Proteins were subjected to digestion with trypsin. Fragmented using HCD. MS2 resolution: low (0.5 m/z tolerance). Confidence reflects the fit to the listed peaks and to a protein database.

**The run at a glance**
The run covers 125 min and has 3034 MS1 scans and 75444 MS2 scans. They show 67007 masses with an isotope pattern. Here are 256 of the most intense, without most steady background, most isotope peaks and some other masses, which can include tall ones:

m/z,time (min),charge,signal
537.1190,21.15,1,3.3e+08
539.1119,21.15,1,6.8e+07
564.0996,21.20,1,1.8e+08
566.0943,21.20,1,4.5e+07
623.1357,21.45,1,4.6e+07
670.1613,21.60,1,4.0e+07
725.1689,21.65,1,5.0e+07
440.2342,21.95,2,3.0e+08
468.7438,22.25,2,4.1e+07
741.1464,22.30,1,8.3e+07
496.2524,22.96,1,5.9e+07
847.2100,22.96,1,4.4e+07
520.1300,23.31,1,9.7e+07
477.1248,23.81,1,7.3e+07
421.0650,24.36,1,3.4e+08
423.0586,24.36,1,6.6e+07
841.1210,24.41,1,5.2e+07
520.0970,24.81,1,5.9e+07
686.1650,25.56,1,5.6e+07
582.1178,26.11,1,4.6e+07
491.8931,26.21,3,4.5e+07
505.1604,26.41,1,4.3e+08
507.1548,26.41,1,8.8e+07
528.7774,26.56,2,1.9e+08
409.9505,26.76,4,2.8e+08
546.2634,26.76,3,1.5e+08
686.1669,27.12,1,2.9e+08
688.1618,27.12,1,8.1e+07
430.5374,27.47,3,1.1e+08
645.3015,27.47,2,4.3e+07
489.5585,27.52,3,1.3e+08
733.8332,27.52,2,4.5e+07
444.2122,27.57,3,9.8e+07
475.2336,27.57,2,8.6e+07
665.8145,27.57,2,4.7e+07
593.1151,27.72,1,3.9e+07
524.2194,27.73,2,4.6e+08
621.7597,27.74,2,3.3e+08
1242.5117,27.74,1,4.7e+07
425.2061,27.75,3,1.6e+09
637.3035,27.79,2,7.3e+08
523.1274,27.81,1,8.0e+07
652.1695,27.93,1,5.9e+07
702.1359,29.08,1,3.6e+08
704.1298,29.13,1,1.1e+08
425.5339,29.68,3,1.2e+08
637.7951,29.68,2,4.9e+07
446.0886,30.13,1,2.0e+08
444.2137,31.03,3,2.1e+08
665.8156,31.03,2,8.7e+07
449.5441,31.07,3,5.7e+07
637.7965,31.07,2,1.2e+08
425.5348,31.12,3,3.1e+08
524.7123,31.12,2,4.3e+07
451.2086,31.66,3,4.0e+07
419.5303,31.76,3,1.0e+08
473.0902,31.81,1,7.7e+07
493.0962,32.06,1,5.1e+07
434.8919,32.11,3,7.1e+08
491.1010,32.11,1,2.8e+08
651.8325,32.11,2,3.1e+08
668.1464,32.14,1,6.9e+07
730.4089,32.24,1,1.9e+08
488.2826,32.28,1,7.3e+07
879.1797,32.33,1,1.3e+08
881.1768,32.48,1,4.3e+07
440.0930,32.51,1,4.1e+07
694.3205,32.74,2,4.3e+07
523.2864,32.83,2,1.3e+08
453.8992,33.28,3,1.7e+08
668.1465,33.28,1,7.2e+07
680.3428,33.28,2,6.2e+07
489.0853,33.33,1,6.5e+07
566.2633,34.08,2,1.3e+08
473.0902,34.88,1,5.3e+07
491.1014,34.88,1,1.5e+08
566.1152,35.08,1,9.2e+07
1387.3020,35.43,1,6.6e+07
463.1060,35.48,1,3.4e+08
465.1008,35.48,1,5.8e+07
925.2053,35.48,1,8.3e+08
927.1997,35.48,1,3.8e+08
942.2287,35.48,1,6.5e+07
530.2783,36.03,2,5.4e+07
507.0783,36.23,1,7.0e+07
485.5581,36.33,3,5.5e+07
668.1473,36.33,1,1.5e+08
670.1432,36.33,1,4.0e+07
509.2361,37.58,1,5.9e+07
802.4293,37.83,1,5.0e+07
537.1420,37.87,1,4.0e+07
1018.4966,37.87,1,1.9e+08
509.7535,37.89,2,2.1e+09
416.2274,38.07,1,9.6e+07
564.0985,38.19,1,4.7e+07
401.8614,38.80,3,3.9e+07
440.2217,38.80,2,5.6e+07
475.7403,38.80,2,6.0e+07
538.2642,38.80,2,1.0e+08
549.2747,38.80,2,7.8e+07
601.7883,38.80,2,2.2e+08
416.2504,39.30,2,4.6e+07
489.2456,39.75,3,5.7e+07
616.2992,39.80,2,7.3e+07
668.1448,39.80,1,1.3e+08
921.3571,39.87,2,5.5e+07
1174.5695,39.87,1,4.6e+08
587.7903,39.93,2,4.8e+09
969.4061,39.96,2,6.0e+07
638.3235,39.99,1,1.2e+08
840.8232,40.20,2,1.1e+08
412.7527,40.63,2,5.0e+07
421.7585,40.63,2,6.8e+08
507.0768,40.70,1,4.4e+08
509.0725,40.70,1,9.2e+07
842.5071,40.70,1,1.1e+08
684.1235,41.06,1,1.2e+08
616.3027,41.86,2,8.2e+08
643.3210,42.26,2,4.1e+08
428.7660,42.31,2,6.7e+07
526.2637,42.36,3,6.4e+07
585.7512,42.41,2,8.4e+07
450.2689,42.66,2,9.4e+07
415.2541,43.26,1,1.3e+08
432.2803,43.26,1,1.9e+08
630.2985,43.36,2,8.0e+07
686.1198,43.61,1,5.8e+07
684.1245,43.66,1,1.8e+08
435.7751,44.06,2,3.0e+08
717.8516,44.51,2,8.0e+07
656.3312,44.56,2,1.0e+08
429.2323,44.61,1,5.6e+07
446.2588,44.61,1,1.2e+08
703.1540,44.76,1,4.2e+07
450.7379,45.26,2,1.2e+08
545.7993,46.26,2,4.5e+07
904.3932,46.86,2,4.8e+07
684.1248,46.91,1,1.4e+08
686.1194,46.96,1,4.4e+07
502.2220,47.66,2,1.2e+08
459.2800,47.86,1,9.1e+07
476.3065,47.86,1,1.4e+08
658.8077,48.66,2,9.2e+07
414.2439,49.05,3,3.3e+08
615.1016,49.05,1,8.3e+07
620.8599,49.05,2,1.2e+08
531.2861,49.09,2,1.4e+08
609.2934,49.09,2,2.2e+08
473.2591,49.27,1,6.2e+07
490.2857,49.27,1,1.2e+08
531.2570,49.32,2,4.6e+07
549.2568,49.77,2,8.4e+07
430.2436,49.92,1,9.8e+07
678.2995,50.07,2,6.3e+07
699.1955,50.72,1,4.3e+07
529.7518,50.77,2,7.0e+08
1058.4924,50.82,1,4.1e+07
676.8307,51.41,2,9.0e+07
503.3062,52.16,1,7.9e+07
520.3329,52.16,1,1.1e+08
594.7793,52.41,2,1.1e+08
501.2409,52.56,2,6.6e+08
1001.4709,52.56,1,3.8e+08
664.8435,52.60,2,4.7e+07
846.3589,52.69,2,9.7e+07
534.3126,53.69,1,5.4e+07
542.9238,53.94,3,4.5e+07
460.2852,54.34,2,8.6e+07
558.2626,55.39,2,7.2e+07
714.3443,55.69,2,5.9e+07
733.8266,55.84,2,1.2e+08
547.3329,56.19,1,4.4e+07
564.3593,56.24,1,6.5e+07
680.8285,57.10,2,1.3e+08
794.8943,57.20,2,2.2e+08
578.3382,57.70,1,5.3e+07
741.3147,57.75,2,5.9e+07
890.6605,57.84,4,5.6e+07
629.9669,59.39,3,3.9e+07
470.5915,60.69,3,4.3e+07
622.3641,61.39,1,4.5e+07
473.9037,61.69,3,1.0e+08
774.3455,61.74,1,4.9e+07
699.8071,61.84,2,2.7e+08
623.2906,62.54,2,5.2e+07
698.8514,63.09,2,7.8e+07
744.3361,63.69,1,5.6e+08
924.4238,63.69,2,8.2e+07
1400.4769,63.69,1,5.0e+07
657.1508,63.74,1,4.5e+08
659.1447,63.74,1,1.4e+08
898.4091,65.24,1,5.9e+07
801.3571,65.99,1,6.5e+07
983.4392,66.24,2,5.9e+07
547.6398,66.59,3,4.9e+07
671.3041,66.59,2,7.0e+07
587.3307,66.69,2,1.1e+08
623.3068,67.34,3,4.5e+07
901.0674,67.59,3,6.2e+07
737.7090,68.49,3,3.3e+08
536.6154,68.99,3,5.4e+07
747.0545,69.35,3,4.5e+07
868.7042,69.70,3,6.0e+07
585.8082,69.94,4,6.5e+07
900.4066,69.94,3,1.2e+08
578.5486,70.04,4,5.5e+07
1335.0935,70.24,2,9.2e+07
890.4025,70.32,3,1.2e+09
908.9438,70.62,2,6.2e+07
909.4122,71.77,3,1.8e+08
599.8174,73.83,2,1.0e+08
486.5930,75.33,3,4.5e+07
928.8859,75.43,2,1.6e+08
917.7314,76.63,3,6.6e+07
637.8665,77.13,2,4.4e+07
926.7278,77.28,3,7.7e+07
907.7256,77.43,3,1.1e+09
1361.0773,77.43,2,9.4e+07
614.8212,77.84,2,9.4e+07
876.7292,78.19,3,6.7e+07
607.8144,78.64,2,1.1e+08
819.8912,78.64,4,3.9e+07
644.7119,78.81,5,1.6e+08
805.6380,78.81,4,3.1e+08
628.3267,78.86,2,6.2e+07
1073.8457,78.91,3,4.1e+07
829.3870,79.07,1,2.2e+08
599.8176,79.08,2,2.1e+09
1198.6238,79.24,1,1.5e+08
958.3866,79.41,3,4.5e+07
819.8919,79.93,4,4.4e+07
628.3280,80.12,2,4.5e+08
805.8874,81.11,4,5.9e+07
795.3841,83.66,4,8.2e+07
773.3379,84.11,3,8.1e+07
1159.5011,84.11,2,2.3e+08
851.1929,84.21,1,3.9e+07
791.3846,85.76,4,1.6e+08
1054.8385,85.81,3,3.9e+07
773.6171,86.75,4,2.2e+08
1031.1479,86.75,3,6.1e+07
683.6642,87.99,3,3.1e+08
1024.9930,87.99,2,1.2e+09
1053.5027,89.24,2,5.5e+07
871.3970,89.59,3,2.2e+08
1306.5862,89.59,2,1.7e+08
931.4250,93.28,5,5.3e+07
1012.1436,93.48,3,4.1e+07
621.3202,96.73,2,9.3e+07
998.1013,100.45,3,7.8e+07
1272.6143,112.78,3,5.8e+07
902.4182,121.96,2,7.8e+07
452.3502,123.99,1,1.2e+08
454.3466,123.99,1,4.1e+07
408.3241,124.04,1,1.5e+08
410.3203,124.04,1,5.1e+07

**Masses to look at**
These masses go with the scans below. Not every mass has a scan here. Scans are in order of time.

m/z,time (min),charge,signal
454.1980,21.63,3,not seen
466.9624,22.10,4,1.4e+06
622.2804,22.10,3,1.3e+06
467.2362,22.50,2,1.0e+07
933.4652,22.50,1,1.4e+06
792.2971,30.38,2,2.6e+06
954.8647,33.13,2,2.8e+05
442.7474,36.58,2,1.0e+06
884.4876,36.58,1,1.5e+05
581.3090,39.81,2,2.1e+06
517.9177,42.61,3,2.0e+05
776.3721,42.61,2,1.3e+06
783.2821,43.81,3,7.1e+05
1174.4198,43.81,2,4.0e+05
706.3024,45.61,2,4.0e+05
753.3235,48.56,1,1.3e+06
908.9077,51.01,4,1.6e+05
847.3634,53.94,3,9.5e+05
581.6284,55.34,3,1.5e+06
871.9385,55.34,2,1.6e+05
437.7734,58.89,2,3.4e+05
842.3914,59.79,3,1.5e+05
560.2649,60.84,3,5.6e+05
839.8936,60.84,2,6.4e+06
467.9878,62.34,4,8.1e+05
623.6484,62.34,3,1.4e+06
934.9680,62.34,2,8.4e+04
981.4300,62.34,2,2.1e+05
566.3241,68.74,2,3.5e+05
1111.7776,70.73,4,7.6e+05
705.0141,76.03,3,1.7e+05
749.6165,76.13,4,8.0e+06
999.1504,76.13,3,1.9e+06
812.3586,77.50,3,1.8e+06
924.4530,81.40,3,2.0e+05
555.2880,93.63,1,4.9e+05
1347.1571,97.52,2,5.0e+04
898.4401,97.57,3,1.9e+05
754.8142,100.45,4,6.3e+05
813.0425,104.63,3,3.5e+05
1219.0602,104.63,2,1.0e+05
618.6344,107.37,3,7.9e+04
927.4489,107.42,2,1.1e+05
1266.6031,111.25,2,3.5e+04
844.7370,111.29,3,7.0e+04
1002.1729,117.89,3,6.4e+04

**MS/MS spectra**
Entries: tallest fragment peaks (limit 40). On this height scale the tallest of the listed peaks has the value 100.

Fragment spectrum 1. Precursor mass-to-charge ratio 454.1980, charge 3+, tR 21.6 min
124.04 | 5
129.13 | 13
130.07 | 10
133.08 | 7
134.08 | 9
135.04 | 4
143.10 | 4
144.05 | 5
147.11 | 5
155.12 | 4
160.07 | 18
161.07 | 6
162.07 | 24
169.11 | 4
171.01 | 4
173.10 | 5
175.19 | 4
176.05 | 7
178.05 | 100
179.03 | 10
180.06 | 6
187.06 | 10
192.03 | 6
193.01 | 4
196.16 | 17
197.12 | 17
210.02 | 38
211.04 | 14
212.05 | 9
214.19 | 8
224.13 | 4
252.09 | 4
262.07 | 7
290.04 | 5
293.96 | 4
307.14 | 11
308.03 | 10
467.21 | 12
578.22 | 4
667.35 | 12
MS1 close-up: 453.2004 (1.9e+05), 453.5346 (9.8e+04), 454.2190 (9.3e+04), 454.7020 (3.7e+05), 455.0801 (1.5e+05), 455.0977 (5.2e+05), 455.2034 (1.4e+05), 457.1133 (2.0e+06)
Peak labels: -
What it could be: none found

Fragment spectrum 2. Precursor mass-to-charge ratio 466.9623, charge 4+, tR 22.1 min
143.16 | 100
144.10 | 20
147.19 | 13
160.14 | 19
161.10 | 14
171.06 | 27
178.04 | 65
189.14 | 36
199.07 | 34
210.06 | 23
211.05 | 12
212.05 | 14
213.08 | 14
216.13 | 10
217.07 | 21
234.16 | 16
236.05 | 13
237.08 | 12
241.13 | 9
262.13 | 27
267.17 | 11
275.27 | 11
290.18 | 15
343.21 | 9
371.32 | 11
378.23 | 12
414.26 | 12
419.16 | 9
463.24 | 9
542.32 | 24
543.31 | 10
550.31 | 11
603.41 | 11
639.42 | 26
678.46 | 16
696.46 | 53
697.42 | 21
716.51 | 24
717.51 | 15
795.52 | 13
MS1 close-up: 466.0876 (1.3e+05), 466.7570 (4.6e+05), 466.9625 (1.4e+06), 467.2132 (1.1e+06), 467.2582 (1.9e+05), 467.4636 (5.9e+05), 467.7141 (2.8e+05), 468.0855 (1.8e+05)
Peak labels: 147.19 y1 | 234.16 y2 | 371.32 y3 | 542.32 y6 | 639.42 y7 | 696.46 y8 | 795.52 y9 | 143.16 a2 | 543.31 y6 isotope | 697.42 y8 isotope
What it could be: {"AVC[Carbamidomethyl]EESQEHVGPGGGHSK": "confident"}

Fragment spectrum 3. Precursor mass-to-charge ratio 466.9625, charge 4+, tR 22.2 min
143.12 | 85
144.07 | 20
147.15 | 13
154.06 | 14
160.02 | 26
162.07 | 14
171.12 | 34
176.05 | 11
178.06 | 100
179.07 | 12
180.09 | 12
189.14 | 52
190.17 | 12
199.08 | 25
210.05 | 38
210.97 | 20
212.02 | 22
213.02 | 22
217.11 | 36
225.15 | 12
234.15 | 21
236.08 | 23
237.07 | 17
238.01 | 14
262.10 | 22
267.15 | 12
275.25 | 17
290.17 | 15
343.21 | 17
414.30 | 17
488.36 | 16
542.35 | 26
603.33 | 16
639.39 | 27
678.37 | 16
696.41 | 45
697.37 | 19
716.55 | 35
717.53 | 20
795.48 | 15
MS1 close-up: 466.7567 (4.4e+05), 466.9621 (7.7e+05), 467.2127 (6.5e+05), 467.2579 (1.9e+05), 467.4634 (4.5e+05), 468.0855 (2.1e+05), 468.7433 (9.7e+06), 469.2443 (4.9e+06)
Same precursor as scan 2 and at about the same time. The peaks in common include that scan's y1, y2, y6, y7, y8 and y9.
Peak labels: 147.15 y1 | 234.15 y2 | 542.35 y6 | 639.39 y7 | 696.41 y8 | 795.48 y9 | 171.12 b2 | 678.37 y8-H2O | 143.12 a2 | 697.37 y8 isotope
What it could be: {"AVC[Carbamidomethyl]EESQEHVGPGGGHSK": "confident"}

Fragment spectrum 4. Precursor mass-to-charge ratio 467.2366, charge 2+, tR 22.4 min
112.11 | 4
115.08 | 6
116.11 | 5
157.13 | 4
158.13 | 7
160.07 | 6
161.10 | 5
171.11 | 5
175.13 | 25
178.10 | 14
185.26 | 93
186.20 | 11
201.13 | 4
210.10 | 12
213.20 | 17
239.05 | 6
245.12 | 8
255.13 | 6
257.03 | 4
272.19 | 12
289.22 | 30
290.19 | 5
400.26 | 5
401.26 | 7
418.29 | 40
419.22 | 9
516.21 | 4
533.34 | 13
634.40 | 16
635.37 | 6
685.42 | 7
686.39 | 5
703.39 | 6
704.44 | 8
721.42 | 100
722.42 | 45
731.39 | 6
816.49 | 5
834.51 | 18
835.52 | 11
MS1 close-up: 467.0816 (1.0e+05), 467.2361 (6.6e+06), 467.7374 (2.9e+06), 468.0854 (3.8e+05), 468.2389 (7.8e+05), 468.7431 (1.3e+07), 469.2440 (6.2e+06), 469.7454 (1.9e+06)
Peak labels: 175.13 y1 | 289.22 y2 | 418.29 y3 | 533.34 y4 | 634.40 y5 | 721.42 y6 | 834.51 y7 | 213.20 b2 | 157.13 y1-H2O | 158.13 y1-NH3 | 400.26 y3-H2O | 703.39 y6-H2O | 704.44 y6-NH3 | 816.49 y7-H2O | 185.26 a2 | 731.39 a7 | 272.19 a3 or y2-NH3 | 419.22 y3 isotope | 635.37 y5 isotope | 722.42 y6 isotope | 835.52 y7 isotope
What it could be: {"VLSTDENR": "confident"}

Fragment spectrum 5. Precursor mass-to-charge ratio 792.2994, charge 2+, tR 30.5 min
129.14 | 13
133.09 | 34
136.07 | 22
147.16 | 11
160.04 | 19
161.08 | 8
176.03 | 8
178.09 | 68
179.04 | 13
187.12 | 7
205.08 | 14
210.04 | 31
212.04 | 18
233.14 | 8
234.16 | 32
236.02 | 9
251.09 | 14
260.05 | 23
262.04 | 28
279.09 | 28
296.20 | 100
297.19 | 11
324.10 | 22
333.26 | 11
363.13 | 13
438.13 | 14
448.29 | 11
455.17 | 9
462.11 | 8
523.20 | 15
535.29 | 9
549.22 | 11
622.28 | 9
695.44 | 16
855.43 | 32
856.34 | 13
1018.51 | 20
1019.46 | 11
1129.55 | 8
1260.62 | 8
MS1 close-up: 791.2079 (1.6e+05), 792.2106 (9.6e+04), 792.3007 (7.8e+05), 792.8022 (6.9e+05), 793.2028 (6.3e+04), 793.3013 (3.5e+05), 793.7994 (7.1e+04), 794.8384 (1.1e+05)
Peak labels: 147.16 y1 | 234.16 y2 | 333.26 y3 | 448.29 y4 | 535.29 y5 | 695.44 y6 | 855.43 y7 | 1018.51 y8 | 1260.62 y10 | 324.10 b2 | 438.13 b3 | 129.14 y1-H2O | 1129.55 y9-NH3 | 549.22 b4-NH3 | 133.09 a1 | 296.20 a2 | 136.07 Imm-Y | 856.34 y7 isotope | 1019.46 y8 isotope
What it could be: {"C[Carbamidomethyl]YNQYC[Carbamidomethyl]C[Carbamidomethyl]SDVSK": "confident"}

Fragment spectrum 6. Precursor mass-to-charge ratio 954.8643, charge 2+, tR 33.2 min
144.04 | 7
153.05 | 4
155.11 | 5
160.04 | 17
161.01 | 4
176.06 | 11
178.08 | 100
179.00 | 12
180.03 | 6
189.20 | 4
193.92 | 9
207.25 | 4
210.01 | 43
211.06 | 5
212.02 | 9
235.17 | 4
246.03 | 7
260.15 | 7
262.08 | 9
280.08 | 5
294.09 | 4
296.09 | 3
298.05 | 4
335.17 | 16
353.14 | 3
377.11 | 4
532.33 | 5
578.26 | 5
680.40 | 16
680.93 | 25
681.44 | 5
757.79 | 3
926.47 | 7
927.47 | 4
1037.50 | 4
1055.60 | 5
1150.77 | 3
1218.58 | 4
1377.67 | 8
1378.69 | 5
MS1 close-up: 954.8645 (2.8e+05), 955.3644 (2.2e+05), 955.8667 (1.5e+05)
Peak labels: 335.17 y2 | 578.26 y5 | 926.47 y8 | 1377.67 y11 | 757.79 y12^2 | 235.17 b2 | 532.33 b4 | 1037.50 y9-NH3 | 680.40 y11-H2O^2 | 377.11 b3-H2O | 207.25 a2 | 927.47 y8 isotope | 1378.69 y11 isotope
What it could be: {"FSC[Carbamidomethyl]HC[Carbamidomethyl]YQGYQGADC[Carbamidomethyl]R": "fairly confident"}

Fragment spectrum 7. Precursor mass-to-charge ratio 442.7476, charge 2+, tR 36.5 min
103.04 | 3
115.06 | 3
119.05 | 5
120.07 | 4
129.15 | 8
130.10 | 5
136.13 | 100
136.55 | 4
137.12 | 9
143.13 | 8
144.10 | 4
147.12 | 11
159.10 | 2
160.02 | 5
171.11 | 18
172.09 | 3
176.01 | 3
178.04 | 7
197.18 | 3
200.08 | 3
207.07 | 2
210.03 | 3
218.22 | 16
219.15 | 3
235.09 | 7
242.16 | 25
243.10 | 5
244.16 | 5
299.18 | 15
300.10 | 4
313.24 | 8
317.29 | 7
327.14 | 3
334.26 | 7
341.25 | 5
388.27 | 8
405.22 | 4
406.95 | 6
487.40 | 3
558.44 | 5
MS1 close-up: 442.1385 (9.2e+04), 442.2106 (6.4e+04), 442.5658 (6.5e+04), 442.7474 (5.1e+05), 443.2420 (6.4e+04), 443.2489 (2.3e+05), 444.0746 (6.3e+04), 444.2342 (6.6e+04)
Peak labels: 147.12 y1 | 218.22 y2 | 317.29 y3 | 388.27 y4 | 487.40 y5 | 558.44 y6 | 327.14 b2 | 129.15 y1-H2O | 299.18 a2
What it could be: {"YYAVAVAK": "confident"}

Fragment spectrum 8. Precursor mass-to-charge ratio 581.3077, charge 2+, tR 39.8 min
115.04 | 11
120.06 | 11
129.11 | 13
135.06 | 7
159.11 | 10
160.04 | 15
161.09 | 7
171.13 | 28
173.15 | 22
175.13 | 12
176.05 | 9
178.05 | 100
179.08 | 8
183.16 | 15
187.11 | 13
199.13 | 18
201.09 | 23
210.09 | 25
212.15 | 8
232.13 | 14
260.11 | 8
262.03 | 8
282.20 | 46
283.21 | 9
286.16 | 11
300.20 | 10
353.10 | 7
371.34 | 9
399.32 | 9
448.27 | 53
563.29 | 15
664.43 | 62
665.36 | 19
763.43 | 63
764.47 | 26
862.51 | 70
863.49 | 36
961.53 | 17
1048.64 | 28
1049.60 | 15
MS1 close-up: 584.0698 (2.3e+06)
Peak labels: 175.13 y1 | 232.13 y2 | 448.27 y4 | 563.29 y5 | 664.43 y6 | 763.43 y7 | 862.51 y8 | 961.53 y9 | 1048.64 y10 | 201.09 b2 | 300.20 b3 | 399.32 b4 | 183.16 b2-H2O | 173.15 a2 | 371.34 a4 | 282.20 b3-H2O or y5^2 | 665.36 y6 isotope | 764.47 y7 isotope | 863.49 y8 isotope | 1049.60 y10 isotope
What it could be: {"ISVVVTDSEGR": "confident"}

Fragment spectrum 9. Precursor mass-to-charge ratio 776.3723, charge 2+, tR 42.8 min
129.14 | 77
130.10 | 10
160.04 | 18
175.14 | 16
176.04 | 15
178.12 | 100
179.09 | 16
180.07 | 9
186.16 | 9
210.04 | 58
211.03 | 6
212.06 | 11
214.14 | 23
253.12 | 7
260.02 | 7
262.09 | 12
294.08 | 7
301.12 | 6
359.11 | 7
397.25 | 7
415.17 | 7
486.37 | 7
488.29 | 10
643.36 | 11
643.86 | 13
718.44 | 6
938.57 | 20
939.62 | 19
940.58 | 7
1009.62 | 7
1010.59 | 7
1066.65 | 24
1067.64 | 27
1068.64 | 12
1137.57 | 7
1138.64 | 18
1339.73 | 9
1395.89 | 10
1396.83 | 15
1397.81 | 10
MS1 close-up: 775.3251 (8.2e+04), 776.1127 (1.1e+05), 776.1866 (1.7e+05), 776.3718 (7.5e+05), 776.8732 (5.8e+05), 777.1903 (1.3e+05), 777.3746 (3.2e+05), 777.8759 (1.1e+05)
Peak labels: 175.14 y1 | 488.29 y4 | 718.44 y6 | 938.57 y8 | 1009.62 y9 | 1066.65 y10 | 1137.57 y11 | 1395.89 y14 | 214.14 b2 | 301.12 b3 | 415.17 b4 | 486.37 b5 | 397.25 b4-H2O | 129.14 a1 | 186.16 a2
What it could be: {"[Carbamidomethyl]-VGSNAGAYGTEALER": "fairly confident"}

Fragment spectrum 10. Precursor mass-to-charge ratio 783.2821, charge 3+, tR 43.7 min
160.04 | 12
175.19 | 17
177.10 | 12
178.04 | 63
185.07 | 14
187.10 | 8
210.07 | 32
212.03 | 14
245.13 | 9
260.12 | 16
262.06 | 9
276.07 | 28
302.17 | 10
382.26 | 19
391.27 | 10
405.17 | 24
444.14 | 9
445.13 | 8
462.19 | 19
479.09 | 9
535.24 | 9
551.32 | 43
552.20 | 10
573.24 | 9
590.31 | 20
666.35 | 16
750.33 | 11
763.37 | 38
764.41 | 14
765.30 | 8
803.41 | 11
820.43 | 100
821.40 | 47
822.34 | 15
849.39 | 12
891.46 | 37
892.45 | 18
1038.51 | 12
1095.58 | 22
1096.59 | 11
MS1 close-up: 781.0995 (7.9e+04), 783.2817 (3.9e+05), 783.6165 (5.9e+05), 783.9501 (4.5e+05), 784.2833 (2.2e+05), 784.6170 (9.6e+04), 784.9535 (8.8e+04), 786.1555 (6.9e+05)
Peak labels: 175.19 y1 | 391.27 y3 | 551.32 y4 | 666.35 y5 | 763.37 y6 | 382.26 y6^2 | 820.43 y7 | 891.46 y8 | 1038.51 y9 | 1095.58 y10 | 276.07 b2 | 405.17 b3 | 462.19 b4 | 590.31 b5 | 849.39 b7 | 187.10 y3-H2O^2 | 803.41 y7-NH3 | 444.14 b4-H2O | 573.24 b5-NH3 | 750.33 b6 or y13^2 | 552.20 y4 isotope | 764.41 y6 isotope | 821.40 y7 isotope | 892.45 y8 isotope | 1096.59 y10 isotope
What it could be: {"C[Carbamidomethyl]DEGQC[Carbamidomethyl]VC[Carbamidomethyl]DEGFAGPDC[Carbamidomethyl]SER": "confident"}

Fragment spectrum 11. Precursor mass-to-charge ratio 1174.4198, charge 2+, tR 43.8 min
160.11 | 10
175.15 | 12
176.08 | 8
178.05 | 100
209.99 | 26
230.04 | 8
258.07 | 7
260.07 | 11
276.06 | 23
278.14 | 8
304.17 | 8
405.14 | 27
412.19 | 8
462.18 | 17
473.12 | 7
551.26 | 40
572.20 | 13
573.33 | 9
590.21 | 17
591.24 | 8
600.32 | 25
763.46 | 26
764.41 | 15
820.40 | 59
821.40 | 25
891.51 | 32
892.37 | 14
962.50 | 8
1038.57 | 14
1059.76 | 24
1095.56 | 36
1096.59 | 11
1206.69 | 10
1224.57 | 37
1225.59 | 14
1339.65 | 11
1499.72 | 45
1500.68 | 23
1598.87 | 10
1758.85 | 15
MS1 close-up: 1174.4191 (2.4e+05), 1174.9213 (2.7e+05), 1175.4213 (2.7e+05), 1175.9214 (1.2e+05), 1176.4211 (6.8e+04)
Same neutral mass as scan 10, in a different charge state and at about the same time. Shared peaks include that scan's b5, y1, y4, y6, y7, y8, y9 and y10.
Peak labels: 175.15 y1 | 304.17 y2 | 551.26 y4 | 763.46 y6 | 820.40 y7 | 891.51 y8 | 1038.57 y9 | 1095.56 y10 | 1224.57 y11 | 1339.65 y12 | 1499.72 y13 | 1598.87 y14 | 1758.85 y15 | 276.06 b2 | 405.14 b3 | 462.18 b4 | 590.21 b5 | 258.07 b2-H2O | 572.20 b5-H2O | 591.24 b5 isotope | 764.41 y6 isotope | 892.37 y8 isotope | 1096.59 y10 isotope | 1225.59 y11 isotope | 1500.68 y13 isotope
What it could be: {"C[Carbamidomethyl]DEGQC[Carbamidomethyl]VC[Carbamidomethyl]DEGFAGPDC[Carbamidomethyl]SER": "confident"}

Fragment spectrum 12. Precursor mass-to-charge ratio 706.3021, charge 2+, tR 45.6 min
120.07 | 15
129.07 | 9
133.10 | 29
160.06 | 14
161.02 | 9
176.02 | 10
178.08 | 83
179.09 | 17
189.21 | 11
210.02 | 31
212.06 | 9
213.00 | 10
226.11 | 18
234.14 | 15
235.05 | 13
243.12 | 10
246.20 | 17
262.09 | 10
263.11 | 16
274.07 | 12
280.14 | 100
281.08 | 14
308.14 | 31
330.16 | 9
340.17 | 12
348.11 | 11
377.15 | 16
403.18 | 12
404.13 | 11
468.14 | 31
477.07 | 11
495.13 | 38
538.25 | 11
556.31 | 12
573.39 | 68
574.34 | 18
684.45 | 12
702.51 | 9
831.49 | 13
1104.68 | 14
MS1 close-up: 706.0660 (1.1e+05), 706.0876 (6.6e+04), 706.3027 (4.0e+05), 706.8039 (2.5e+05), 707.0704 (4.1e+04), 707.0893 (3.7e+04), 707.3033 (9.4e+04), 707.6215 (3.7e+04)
Peak labels: 234.14 y2 | 348.11 y3 | 573.39 y5 | 702.51 y6 | 831.49 y7 | 1104.68 y9 | 308.14 b2 | 468.14 b3 | 129.07 y1-H2O | 330.16 y3-H2O | 556.31 y5-NH3 | 684.45 y6-H2O | 133.10 a1 | 280.14 a2 | 120.07 Imm-F | 574.34 y5 isotope
What it could be: {"C[Carbamidomethyl]FC[Carbamidomethyl]LEEPQNSK": "confident"}

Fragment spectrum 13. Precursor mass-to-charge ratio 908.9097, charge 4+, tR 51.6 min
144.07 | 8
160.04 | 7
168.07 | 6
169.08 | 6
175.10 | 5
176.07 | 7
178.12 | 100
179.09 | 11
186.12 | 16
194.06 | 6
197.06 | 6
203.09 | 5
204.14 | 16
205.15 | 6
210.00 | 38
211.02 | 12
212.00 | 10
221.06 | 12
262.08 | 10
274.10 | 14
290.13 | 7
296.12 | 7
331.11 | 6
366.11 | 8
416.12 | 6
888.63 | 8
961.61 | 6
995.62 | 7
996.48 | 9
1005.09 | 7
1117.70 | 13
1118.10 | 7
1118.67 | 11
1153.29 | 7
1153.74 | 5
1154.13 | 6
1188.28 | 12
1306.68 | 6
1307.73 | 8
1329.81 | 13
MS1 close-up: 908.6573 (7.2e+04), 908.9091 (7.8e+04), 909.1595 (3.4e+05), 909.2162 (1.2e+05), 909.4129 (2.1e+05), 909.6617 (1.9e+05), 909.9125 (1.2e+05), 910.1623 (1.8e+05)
Peak labels: 204.14 y2 | 996.48 y8 | 1329.81 y11 | 1188.28 y29^3 | 995.62 b16^2 | 186.12 y2-H2O | 274.10 b3-H2O
What it could be: {"AGYLEEEEYIEEEEYLGKEGYLEEEEYLGK": "doubtful"}

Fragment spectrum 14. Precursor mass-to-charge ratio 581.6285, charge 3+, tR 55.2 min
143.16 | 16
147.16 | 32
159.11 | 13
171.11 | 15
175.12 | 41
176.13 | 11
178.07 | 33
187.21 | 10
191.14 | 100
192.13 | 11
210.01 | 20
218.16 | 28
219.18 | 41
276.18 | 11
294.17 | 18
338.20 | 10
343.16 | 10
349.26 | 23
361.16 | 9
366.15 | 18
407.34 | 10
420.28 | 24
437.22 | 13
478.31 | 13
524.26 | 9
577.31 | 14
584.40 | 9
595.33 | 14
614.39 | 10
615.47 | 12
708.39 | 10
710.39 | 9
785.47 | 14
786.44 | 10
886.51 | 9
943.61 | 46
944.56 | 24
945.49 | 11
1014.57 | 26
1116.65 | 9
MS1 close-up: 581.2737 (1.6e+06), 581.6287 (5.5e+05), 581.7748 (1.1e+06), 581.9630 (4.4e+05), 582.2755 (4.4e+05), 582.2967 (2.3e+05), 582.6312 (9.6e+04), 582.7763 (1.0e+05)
Peak labels: 147.16 y1 | 294.17 y2 | 407.34 y3 | 478.31 y4 | 615.47 y5 | 437.22 y7^2 | 1116.65 y9 | 171.11 b2 | 276.18 y2-H2O | 143.16 a2
What it could be: {"LGLTNQDEQEHALFK": "confident"}

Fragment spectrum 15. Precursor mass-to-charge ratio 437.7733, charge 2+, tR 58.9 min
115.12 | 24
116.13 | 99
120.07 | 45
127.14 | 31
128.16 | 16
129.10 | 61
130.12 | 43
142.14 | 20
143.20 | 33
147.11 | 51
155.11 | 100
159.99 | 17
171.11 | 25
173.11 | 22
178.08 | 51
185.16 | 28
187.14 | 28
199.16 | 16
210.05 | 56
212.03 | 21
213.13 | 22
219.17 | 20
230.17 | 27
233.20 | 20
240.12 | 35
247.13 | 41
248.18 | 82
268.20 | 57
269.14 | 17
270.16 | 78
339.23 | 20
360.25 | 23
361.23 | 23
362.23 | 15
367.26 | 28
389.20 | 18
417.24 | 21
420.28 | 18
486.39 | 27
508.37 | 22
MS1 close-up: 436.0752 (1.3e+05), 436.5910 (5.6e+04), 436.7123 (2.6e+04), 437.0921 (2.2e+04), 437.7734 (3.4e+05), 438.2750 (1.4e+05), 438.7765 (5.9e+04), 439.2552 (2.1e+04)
Peak labels: 147.11 y1 | 248.18 y2 | 361.23 y3 | 508.37 y4 | 155.11 b2 | 268.20 b3 | 367.26 b4 | 129.10 y1-H2O | 230.17 y2-H2O | 127.14 a2 | 240.12 a3 | 120.07 Imm-F
What it could be: {"PGIVFITK": "tentative", "PGVIFLTK": "doubtful", "PAVVFLTK": "doubtful"}
The evidence is split between these peptides.

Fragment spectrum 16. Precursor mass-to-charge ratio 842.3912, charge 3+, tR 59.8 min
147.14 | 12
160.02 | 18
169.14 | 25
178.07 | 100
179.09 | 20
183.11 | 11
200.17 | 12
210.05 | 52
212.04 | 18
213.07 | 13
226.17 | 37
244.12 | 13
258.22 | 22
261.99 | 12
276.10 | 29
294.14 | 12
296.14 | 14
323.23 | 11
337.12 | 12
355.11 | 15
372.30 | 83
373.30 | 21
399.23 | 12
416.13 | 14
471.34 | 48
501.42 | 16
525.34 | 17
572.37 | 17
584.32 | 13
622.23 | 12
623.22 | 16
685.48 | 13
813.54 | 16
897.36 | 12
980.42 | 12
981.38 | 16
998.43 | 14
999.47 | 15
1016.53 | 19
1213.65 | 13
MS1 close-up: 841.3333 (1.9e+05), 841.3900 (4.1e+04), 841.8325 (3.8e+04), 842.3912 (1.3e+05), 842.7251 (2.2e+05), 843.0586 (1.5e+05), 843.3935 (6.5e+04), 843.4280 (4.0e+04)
Peak labels: 147.14 y1 | 372.30 y3 | 572.37 y5 | 685.48 y6 | 813.54 y7 | 323.23 b3 | 525.34 b5 | 1016.53 b9 | 258.22 y2-NH3 | 169.14 b2-NH3 | 622.23 b6-H2O | 623.22 b6-NH3 | 897.36 b8-H2O | 998.43 b9-H2O | 373.30 y3 isotope
What it could be: {"QGHSDN[Deamidated]C[Carbamidomethyl]DTPVGSENLQLSLPQK": "leaning"}

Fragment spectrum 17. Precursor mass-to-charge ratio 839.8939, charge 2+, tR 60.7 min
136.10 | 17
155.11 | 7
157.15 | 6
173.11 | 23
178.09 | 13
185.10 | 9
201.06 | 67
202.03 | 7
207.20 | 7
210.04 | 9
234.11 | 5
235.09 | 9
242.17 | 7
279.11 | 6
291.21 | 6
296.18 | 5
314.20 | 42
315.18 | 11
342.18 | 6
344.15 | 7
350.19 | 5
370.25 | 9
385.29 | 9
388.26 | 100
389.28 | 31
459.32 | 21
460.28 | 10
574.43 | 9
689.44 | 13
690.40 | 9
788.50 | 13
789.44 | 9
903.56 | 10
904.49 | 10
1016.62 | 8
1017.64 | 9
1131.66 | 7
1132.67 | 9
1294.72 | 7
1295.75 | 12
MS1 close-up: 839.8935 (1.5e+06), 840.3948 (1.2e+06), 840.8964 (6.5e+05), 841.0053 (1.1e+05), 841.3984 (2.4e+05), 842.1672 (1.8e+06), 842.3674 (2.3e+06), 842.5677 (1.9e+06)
Peak labels: 234.11 y2 | 291.21 y3 | 388.26 y4 | 459.32 y5 | 574.43 y6 | 689.44 y7 | 788.50 y8 | 903.56 y9 | 1016.62 y10 | 1131.66 y11 | 1294.72 y12 | 201.06 b2 | 314.20 b3 | 385.29 b4 | 370.25 y4-H2O | 296.18 b3-H2O | 173.11 a2 | 136.10 Imm-Y | 389.28 y4 isotope
What it could be: {"AELAYDLDVDDAPGSK": "confident"}

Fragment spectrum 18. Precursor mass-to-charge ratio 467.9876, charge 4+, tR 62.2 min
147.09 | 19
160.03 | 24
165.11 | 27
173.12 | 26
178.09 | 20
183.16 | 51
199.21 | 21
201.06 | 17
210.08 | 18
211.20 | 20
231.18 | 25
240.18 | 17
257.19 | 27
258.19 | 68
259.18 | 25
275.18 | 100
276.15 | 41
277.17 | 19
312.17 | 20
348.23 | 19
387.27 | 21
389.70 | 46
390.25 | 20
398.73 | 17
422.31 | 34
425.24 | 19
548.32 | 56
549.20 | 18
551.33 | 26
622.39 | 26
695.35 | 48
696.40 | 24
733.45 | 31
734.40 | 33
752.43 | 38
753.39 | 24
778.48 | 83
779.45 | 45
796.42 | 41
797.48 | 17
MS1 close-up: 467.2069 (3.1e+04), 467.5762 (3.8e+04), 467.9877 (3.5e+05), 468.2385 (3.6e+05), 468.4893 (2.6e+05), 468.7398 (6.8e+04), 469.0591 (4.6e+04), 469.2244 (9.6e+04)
Peak labels: 147.09 y1 | 422.31 y3 | 551.33 y4 | 622.39 y5 | 210.08 b4^2 | 548.32 b5 | 695.35 b6 | 348.23 b6^2 | 796.42 b7 | 398.73 b7^2 | 733.45 y6-NH3 | 257.19 b2-H2O or y2-H2O | 275.18 y2 or b2 | 549.20 b5 isotope | 696.40 b6 isotope | 797.48 b7 isotope
What it could be: {"HHGSEFTPLLQAEFQK": "confident"}

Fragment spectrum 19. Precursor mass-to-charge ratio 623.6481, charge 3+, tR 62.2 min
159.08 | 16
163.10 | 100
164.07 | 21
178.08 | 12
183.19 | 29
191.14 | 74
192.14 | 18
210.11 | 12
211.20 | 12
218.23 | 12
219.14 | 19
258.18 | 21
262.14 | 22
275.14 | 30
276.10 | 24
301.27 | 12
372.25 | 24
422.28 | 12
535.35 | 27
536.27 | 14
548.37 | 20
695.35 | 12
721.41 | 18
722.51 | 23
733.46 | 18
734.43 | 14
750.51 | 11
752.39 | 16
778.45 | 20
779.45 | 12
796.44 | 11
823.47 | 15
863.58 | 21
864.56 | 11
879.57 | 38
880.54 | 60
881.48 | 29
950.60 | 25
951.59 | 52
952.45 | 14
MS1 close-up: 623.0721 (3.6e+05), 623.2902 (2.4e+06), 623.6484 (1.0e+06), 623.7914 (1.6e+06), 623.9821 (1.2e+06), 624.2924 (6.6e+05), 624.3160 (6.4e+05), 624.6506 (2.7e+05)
The same neutral mass as scan 18, at another charge and at about the same time. Recurring here: that scan's b4^2, b5, b6, b7 and y3.
Peak labels: 422.28 y3 | 750.51 y6 | 863.58 y7 | 210.11 b4^2 | 548.37 b5 | 695.35 b6 | 796.44 b7 | 733.46 y6-NH3 | 778.45 b7-H2O | 258.18 y2-NH3 or b2-NH3 | 275.14 y2 or b2 | 779.45 b7-H2O isotope | 864.56 y7 isotope
What it could be: {"HHGSEFTPLLQAEFQK": "confident"}

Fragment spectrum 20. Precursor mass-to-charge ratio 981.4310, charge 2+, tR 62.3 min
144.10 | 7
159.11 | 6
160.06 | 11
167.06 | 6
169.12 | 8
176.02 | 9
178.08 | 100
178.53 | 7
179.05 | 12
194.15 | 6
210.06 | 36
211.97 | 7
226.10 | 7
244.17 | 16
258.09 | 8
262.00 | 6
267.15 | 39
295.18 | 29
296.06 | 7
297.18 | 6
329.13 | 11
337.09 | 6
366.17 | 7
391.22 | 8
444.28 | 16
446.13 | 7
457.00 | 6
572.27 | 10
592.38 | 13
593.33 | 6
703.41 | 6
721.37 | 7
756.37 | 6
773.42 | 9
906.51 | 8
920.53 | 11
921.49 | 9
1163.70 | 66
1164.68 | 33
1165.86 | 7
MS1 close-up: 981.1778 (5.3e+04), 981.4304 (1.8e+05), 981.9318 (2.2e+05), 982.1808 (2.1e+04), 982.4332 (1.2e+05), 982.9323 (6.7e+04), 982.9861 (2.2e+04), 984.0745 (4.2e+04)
Peak labels: 244.17 y2 | 391.22 y3 | 592.38 y5 | 906.51 y8 | 1163.70 y10 | 295.18 b2 | 366.17 b3 | 226.10 y2-H2O | 703.41 y6-NH3 | 267.15 a2 | 593.33 y5 isotope | 1164.68 y10 isotope
What it could be: {"FFASSC[Carbamidomethyl]VPC[Carbamidomethyl]ADQSNFPK": "fairly confident"}

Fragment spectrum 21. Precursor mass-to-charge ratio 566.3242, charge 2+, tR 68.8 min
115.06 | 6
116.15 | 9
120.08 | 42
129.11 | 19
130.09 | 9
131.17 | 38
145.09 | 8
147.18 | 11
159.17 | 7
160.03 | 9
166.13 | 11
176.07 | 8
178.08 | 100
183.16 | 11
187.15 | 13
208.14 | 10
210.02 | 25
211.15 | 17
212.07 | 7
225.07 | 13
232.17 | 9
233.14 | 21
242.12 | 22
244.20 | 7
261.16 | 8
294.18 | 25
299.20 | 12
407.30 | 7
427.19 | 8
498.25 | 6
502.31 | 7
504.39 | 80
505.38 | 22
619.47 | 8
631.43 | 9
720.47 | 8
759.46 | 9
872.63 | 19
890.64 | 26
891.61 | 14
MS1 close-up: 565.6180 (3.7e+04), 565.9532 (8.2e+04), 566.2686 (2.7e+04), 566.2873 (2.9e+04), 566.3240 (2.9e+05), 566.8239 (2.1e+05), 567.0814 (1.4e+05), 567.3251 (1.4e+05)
Peak labels: 147.18 y1 | 294.18 y2 | 407.30 y3 | 504.39 y4 | 619.47 y5 | 720.47 y6 | 890.64 y8 | 242.12 b2 | 299.20 b3 | 129.11 y1-H2O | 225.07 b2-NH3 | 120.08 Imm-F | 505.38 y4 isotope | 891.61 y8 isotope
What it could be: {"LQGITDPLFK": "fairly confident", "IQGITDPLFK": "doubtful"}
The sequence fits with Ile and with Leu.

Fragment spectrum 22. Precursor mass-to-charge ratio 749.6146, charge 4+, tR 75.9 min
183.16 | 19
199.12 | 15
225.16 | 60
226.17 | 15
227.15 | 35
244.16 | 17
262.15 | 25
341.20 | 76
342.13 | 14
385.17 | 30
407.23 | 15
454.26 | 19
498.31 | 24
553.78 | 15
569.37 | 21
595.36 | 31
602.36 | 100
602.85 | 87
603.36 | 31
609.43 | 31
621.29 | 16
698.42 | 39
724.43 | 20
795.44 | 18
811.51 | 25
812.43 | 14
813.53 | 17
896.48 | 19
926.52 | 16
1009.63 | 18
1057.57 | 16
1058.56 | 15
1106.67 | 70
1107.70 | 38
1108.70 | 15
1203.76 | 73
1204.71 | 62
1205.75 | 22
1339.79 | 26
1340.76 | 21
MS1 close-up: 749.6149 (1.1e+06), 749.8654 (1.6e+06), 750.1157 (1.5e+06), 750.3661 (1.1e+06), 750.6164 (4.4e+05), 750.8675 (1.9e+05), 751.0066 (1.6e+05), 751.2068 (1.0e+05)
Peak labels: 262.15 y2 | 609.43 y5 | 724.43 y6 | 795.44 y7 | 896.48 y8 | 1009.63 y9 | 1106.67 y10 | 1203.76 y11 | 602.36 y11^2 | 225.16 b2 | 385.17 b3 | 498.31 b4 | 569.37 b5 | 698.42 b6 | 811.51 b7 | 926.52 b8 | 1339.79 b12 | 244.16 y2-H2O | 812.43 b7 isotope | 1107.70 y10 isotope | 1204.71 y11 isotope | 1340.76 b12 isotope
What it could be: {"SHC[Carbamidomethyl]IAEIDKDAVPENLPPLTADFAEDK": "confident"}

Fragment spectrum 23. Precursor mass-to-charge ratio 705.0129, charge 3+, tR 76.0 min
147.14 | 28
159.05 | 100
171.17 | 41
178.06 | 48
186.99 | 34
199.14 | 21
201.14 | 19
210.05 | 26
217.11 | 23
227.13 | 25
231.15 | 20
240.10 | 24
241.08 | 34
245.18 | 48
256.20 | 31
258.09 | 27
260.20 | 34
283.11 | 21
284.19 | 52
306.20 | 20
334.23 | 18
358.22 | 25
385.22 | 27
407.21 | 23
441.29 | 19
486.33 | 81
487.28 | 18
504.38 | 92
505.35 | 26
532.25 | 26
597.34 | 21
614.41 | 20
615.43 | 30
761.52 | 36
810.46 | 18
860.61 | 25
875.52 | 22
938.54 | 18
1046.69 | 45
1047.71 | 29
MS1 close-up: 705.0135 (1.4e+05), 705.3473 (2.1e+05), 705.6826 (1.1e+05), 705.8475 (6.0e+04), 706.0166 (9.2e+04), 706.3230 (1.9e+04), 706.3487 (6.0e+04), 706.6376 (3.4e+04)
Peak labels: 147.14 y1 | 260.20 y2 | 407.21 y3 | 504.38 y4 | 761.52 y6 | 860.61 y7 | 1046.69 y9 | 199.14 b2 | 385.22 b3 | 532.25 b4 | 810.46 b6 | 938.54 b7 | 486.33 y4-H2O | 614.41 y5-H2O | 615.43 y5-NH3 | 171.17 a2 | 159.05 Imm-W | 487.28 y4-H2O isotope | 505.35 y4 isotope | 1047.71 y9 isotope
What it could be: {"TPWFYDQEGEVEKPFLK": "confident"}

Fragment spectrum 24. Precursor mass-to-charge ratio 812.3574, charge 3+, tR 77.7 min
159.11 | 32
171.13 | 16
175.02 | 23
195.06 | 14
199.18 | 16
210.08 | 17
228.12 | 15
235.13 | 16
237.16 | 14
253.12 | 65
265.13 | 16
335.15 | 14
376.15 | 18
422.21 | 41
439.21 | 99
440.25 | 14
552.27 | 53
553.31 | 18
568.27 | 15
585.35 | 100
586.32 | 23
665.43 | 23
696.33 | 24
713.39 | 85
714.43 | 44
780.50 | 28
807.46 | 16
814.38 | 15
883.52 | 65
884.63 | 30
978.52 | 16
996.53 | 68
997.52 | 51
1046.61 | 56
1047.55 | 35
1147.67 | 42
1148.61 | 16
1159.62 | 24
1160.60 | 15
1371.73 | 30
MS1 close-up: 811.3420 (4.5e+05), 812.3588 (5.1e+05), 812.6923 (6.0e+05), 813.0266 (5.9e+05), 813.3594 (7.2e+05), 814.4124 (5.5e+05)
Peak labels: 335.15 y2 | 422.21 y3 | 585.35 y4 | 713.39 y5 | 883.52 y7 | 1046.61 y8 | 1147.67 y9 | 253.12 b2 | 439.21 b3 | 552.27 b4 | 665.43 b5 | 780.50 b6 | 996.53 b8 | 1159.62 b9 | 568.27 y4-NH3 | 696.33 y5-NH3 | 235.13 b2-H2O | 978.52 b8-H2O | 1371.73 b11-H2O | 159.11 Imm-W | 440.25 b3 isotope | 553.31 b4 isotope | 586.32 y4 isotope | 714.43 y5 isotope | 884.63 y7 isotope | 997.52 b8 isotope | 1047.55 y8 isotope | 1148.61 y9 isotope
What it could be: {"DHWIIDTDYETYAVQYSC[Carbamidomethyl]R": "confident"}

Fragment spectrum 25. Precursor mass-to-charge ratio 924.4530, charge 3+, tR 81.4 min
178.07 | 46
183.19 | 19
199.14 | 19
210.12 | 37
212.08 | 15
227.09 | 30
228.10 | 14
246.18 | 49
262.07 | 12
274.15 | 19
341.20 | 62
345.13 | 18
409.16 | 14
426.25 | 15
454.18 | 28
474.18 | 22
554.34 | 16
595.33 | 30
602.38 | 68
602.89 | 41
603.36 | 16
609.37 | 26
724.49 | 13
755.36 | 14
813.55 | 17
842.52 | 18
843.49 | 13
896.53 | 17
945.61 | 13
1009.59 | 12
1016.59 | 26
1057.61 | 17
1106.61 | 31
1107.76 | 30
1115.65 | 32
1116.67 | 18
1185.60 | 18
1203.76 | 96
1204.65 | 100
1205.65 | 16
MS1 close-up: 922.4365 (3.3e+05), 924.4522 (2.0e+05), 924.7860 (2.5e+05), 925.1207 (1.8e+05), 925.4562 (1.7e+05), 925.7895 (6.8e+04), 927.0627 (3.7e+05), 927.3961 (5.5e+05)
Against scan 22, this peptide measures about 224.09 Da lighter. Shared peaks include that scan's y2, y5, y6, y8, y9, y10, y11 and y11^2. Shifted by that mass: that scan's b4 to 274.15 (b2 here), b5 to 345.13 (b3 here), b6 to 474.18 (b4 here), b12 to 1115.65 (b10 here).
Peak labels: 262.07 y2 | 609.37 y5 | 724.49 y6 | 896.53 y8 | 1009.59 y9 | 1106.61 y10 | 1203.76 y11 | 602.38 y11^2 | 274.15 b2 | 345.13 b3 | 474.18 b4 | 945.61 b8 | 1016.59 b9 | 1115.65 b10 | 1185.60 y11-H2O | 246.18 a2 | 1116.67 b10 isotope
What it could be: {"C[Carbamidomethyl]IAEIDKDAVPENLPPLTADFAEDK": "confident"}

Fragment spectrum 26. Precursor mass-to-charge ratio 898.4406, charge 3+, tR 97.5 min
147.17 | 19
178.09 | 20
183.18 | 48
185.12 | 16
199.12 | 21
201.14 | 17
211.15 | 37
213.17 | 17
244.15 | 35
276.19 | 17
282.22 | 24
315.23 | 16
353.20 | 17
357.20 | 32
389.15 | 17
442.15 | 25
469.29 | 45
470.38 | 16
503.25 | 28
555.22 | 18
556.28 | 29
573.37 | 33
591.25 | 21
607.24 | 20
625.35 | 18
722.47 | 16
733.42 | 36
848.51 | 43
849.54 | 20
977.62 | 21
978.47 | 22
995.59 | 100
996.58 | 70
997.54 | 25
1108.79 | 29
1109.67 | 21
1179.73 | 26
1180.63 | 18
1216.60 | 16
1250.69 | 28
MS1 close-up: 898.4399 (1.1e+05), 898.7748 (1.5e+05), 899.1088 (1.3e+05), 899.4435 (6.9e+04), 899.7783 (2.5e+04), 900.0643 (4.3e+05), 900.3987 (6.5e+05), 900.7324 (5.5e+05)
Peak labels: 147.17 y1 | 276.19 y2 | 503.25 y4 | 733.42 y6 | 848.51 y7 | 995.59 y8 | 1179.73 y10 | 1250.69 y11 | 1216.60 y22^2 | 591.25 b6 | 977.62 y8-H2O | 978.47 y8-NH3 | 244.15 b3-H2O | 357.20 b4-H2O | 573.37 b6-H2O | 849.54 y7 isotope | 996.58 y8 isotope | 1180.63 y10 isotope
What it could be: {"SSSLSEPLEESSPIAAIFDTENLEK": "confident"}

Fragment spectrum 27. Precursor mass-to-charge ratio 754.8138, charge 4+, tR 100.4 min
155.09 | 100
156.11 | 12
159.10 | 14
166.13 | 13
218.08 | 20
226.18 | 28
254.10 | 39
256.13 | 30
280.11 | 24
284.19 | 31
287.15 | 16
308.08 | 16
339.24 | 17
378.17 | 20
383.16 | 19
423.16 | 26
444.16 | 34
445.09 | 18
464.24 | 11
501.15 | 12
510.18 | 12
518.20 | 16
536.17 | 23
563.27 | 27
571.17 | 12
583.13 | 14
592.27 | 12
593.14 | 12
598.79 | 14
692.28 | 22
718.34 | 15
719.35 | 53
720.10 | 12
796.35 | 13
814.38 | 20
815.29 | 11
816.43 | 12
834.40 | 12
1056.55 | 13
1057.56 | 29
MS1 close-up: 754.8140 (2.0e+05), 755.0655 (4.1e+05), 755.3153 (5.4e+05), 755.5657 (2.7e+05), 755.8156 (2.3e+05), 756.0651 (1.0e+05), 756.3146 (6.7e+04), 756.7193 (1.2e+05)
Peak labels: 423.16 y3 | 510.18 y4 | 284.19 y5^2 | 814.38 y15^2 | 218.08 b2 | 254.10 b5^2
What it could be: {"GC[Carbamidomethyl]TTSSDC[Carbamidomethyl]DSGFLSFNDGPESNIGSTM[Oxidation]R with an M+1 precursor": "tentative"}

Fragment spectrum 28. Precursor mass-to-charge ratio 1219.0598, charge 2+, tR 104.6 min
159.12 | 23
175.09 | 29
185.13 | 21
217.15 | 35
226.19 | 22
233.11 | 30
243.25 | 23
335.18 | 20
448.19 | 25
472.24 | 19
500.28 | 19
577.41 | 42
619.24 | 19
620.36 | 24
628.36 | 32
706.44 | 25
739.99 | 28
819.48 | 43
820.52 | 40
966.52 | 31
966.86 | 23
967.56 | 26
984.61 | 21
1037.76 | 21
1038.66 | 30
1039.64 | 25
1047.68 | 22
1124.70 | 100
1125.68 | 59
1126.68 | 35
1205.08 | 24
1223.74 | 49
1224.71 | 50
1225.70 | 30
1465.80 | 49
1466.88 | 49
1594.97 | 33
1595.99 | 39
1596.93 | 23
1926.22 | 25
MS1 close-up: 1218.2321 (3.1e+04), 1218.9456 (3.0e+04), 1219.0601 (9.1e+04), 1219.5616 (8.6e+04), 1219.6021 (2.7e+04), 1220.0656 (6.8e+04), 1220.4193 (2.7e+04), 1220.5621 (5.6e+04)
Peak labels: 175.09 y1 | 335.18 y2 | 448.19 y3 | 577.41 y4 | 706.44 y5 | 819.48 y6 | 966.52 y7 | 1037.76 y8 | 1124.70 y9 | 1223.74 y10 | 1465.80 y12 | 1594.97 y13 | 217.15 b2 | 1125.68 y9 isotope | 1466.88 y12 isotope | 1595.99 y13 isotope
What it could be: {"SEQPAGC[Carbamidomethyl]LENQVSAFLEEIC[Carbamidomethyl]R": "confident"}

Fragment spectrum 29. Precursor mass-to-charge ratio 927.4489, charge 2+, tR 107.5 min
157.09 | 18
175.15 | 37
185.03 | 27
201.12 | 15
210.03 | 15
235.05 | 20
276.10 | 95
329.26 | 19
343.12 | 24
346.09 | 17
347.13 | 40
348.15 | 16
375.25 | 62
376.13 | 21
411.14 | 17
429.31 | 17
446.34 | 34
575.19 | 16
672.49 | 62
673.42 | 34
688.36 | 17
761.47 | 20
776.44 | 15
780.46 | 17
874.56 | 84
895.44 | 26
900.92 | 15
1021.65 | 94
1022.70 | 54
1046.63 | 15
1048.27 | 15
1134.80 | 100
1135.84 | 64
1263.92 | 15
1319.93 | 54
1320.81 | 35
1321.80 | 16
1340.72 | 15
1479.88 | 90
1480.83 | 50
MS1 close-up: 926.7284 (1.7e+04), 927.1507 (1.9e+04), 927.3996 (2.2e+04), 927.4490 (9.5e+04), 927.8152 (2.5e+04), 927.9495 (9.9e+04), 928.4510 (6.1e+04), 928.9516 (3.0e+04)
Peak labels: 175.15 y1 | 446.34 y4 | 672.49 y6 | 874.56 y8 | 1021.65 y9 | 1134.80 y10 | 1319.93 y12 | 1479.88 y13 | 276.10 b2 | 375.25 b3 | 157.09 y1-H2O | 429.31 y4-NH3 | 575.19 b5-NH3 | 347.13 a3 | 376.13 b3 isotope | 673.42 y6 isotope | 1022.70 y9 isotope | 1135.84 y10 isotope | 1320.81 y12 isotope | 1480.83 y13 isotope
What it could be: {"C[Carbamidomethyl]DVC[Carbamidomethyl]GQLFSDLLSLAR": "confident"}

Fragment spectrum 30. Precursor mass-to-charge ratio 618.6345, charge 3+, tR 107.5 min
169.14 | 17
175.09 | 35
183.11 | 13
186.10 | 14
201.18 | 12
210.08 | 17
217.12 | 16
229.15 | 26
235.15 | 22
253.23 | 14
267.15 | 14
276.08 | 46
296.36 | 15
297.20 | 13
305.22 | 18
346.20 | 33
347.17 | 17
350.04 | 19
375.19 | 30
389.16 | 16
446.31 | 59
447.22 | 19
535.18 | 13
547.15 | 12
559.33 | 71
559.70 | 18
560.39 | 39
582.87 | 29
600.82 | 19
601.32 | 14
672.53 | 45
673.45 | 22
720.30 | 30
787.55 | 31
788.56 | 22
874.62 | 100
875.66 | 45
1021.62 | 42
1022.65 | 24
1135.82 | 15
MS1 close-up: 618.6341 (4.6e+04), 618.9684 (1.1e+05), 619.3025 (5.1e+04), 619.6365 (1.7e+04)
The same neutral mass as scan 29, at another charge and at about the same time. Shared peaks include that scan's b2, b3, y1, y4, y6, y8 and y9.
Peak labels: 175.09 y1 | 446.31 y4 | 559.33 y5 | 672.53 y6 | 787.55 y7 | 874.62 y8 | 1021.62 y9 | 276.08 b2 | 375.19 b3 | 535.18 b4 | 720.30 b6 | 229.15 y2-NH3 | 582.87 b10-H2O^2 | 447.22 y4 isotope | 673.45 y6 isotope | 875.66 y8 isotope | 1022.65 y9 isotope
What it could be: {"C[Carbamidomethyl]DVC[Carbamidomethyl]GQLFSDLLSLAR": "confident"}

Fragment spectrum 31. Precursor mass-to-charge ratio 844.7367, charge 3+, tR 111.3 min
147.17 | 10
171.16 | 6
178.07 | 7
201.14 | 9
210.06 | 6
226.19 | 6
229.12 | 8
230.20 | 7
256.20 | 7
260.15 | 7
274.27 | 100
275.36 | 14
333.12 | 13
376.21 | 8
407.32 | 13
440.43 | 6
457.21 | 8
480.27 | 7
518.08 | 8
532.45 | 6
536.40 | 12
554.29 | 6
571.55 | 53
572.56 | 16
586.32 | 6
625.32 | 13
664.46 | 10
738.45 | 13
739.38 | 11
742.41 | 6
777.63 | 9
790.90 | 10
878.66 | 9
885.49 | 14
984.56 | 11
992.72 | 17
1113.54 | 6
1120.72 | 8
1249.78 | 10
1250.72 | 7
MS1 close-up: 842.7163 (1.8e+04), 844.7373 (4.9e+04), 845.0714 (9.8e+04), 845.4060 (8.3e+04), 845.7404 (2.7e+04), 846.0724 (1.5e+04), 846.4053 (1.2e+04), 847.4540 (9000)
Peak labels: 147.17 y1 | 407.32 y3 | 536.40 y4 | 664.46 y5 | 777.63 y6 | 878.66 y7 | 992.72 y8 | 1120.72 y9 | 1249.78 y10 | 333.12 b3 | 625.32 b5 | 738.45 b6 | 885.49 b7 | 984.56 b8 | 1113.54 b9 | 201.14 b2-NH3 | 1250.72 y10 isotope
What it could be: {"C[Carbamidomethyl]GDYELFVEAVEQNTLQEFLK": "confident"}

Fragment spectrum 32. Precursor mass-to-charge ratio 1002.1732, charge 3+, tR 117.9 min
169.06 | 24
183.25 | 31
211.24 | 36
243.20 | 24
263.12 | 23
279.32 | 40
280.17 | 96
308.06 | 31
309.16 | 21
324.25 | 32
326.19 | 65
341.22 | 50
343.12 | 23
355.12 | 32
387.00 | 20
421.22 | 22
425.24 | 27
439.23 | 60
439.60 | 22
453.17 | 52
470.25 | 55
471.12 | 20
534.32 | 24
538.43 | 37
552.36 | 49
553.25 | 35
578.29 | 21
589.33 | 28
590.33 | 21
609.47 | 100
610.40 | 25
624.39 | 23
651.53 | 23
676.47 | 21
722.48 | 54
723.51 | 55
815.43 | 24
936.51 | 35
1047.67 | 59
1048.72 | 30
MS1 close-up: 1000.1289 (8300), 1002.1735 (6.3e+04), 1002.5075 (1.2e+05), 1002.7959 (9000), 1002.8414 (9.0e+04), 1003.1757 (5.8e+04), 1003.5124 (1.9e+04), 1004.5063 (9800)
Peak labels: 279.32 y2 | 439.23 y3 | 538.43 y4 | 211.24 b2 | 324.25 b3 | 552.36 b5 | 651.53 b6 | 722.48 b7 | 1047.67 b10 | 421.22 y3-H2O | 534.32 b5-H2O | 183.25 a2 | 1048.72 b10 isotope
What it could be: {"LPIIDVAPLDVGAPDQEFGFDIGSVC[Carbamidomethyl]FL": "fairly confident"}

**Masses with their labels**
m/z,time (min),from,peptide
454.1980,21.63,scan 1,unknown
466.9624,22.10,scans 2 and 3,AVC[Carbamidomethyl]EESQEHVGPGGGHSK
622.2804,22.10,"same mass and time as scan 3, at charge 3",AVC[Carbamidomethyl]EESQEHVGPGGGHSK
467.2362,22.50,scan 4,VLSTDENR
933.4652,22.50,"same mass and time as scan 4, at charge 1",VLSTDENR
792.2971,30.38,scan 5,C[Carbamidomethyl]YNQYC[Carbamidomethyl]C[Carbamidomethyl]SDVSK
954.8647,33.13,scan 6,FSC[Carbamidomethyl]HC[Carbamidomethyl]YQGYQGADC[Carbamidomethyl]R
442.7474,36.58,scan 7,YYAVAVAK
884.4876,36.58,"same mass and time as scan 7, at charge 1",YYAVAVAK
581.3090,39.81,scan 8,ISVVVTDSEGR
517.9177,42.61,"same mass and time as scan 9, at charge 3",[Carbamidomethyl]-VGSNAGAYGTEALER
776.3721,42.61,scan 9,[Carbamidomethyl]-VGSNAGAYGTEALER
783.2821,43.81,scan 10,C[Carbamidomethyl]DEGQC[Carbamidomethyl]VC[Carbamidomethyl]DEGFAGPDC[Carbamidomethyl]SER
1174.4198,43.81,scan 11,C[Carbamidomethyl]DEGQC[Carbamidomethyl]VC[Carbamidomethyl]DEGFAGPDC[Carbamidomethyl]SER
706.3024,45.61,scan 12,C[Carbamidomethyl]FC[Carbamidomethyl]LEEPQNSK
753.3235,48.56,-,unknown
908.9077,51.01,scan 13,AGYLEEEEYIEEEEYLGKEGYLEEEEYLGK (only a guess)
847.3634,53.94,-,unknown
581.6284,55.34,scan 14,LGLTNQDEQEHALFK
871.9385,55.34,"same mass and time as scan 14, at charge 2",LGLTNQDEQEHALFK
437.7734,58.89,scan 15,PGIVFITK (uncertain)
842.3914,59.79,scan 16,QGHSDN[Deamidated]C[Carbamidomethyl]DTPVGSENLQLSLPQK (uncertain)
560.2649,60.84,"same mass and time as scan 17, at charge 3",AELAYDLDVDDAPGSK
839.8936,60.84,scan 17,AELAYDLDVDDAPGSK
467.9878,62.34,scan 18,HHGSEFTPLLQAEFQK
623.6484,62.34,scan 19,HHGSEFTPLLQAEFQK
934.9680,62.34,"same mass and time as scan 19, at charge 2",HHGSEFTPLLQAEFQK
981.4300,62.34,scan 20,FFASSC[Carbamidomethyl]VPC[Carbamidomethyl]ADQSNFPK
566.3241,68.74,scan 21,LQGITDPLFK
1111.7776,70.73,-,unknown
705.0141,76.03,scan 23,TPWFYDQEGEVEKPFLK
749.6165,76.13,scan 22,SHC[Carbamidomethyl]IAEIDKDAVPENLPPLTADFAEDK
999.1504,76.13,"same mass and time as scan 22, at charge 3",SHC[Carbamidomethyl]IAEIDKDAVPENLPPLTADFAEDK
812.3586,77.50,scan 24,DHWIIDTDYETYAVQYSC[Carbamidomethyl]R
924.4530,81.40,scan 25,C[Carbamidomethyl]IAEIDKDAVPENLPPLTADFAEDK
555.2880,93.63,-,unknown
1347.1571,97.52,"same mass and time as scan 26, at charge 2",SSSLSEPLEESSPIAAIFDTENLEK
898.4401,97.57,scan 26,SSSLSEPLEESSPIAAIFDTENLEK
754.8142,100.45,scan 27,GC[Carbamidomethyl]TTSSDC[Carbamidomethyl]DSGFLSFNDGPESNIGSTM[Oxidation]R with an M+1 precursor (uncertain)
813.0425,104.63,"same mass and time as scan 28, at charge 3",SEQPAGC[Carbamidomethyl]LENQVSAFLEEIC[Carbamidomethyl]R
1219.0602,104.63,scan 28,SEQPAGC[Carbamidomethyl]LENQVSAFLEEIC[Carbamidomethyl]R
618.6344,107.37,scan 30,C[Carbamidomethyl]DVC[Carbamidomethyl]GQLFSDLLSLAR
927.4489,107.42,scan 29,C[Carbamidomethyl]DVC[Carbamidomethyl]GQLFSDLLSLAR
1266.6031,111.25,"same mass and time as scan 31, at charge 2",C[Carbamidomethyl]GDYELFVEAVEQNTLQEFLK
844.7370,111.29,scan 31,C[Carbamidomethyl]GDYELFVEAVEQNTLQEFLK
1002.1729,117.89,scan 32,LPIIDVAPLDVGAPDQEFGFDIGSVC[Carbamidomethyl]FL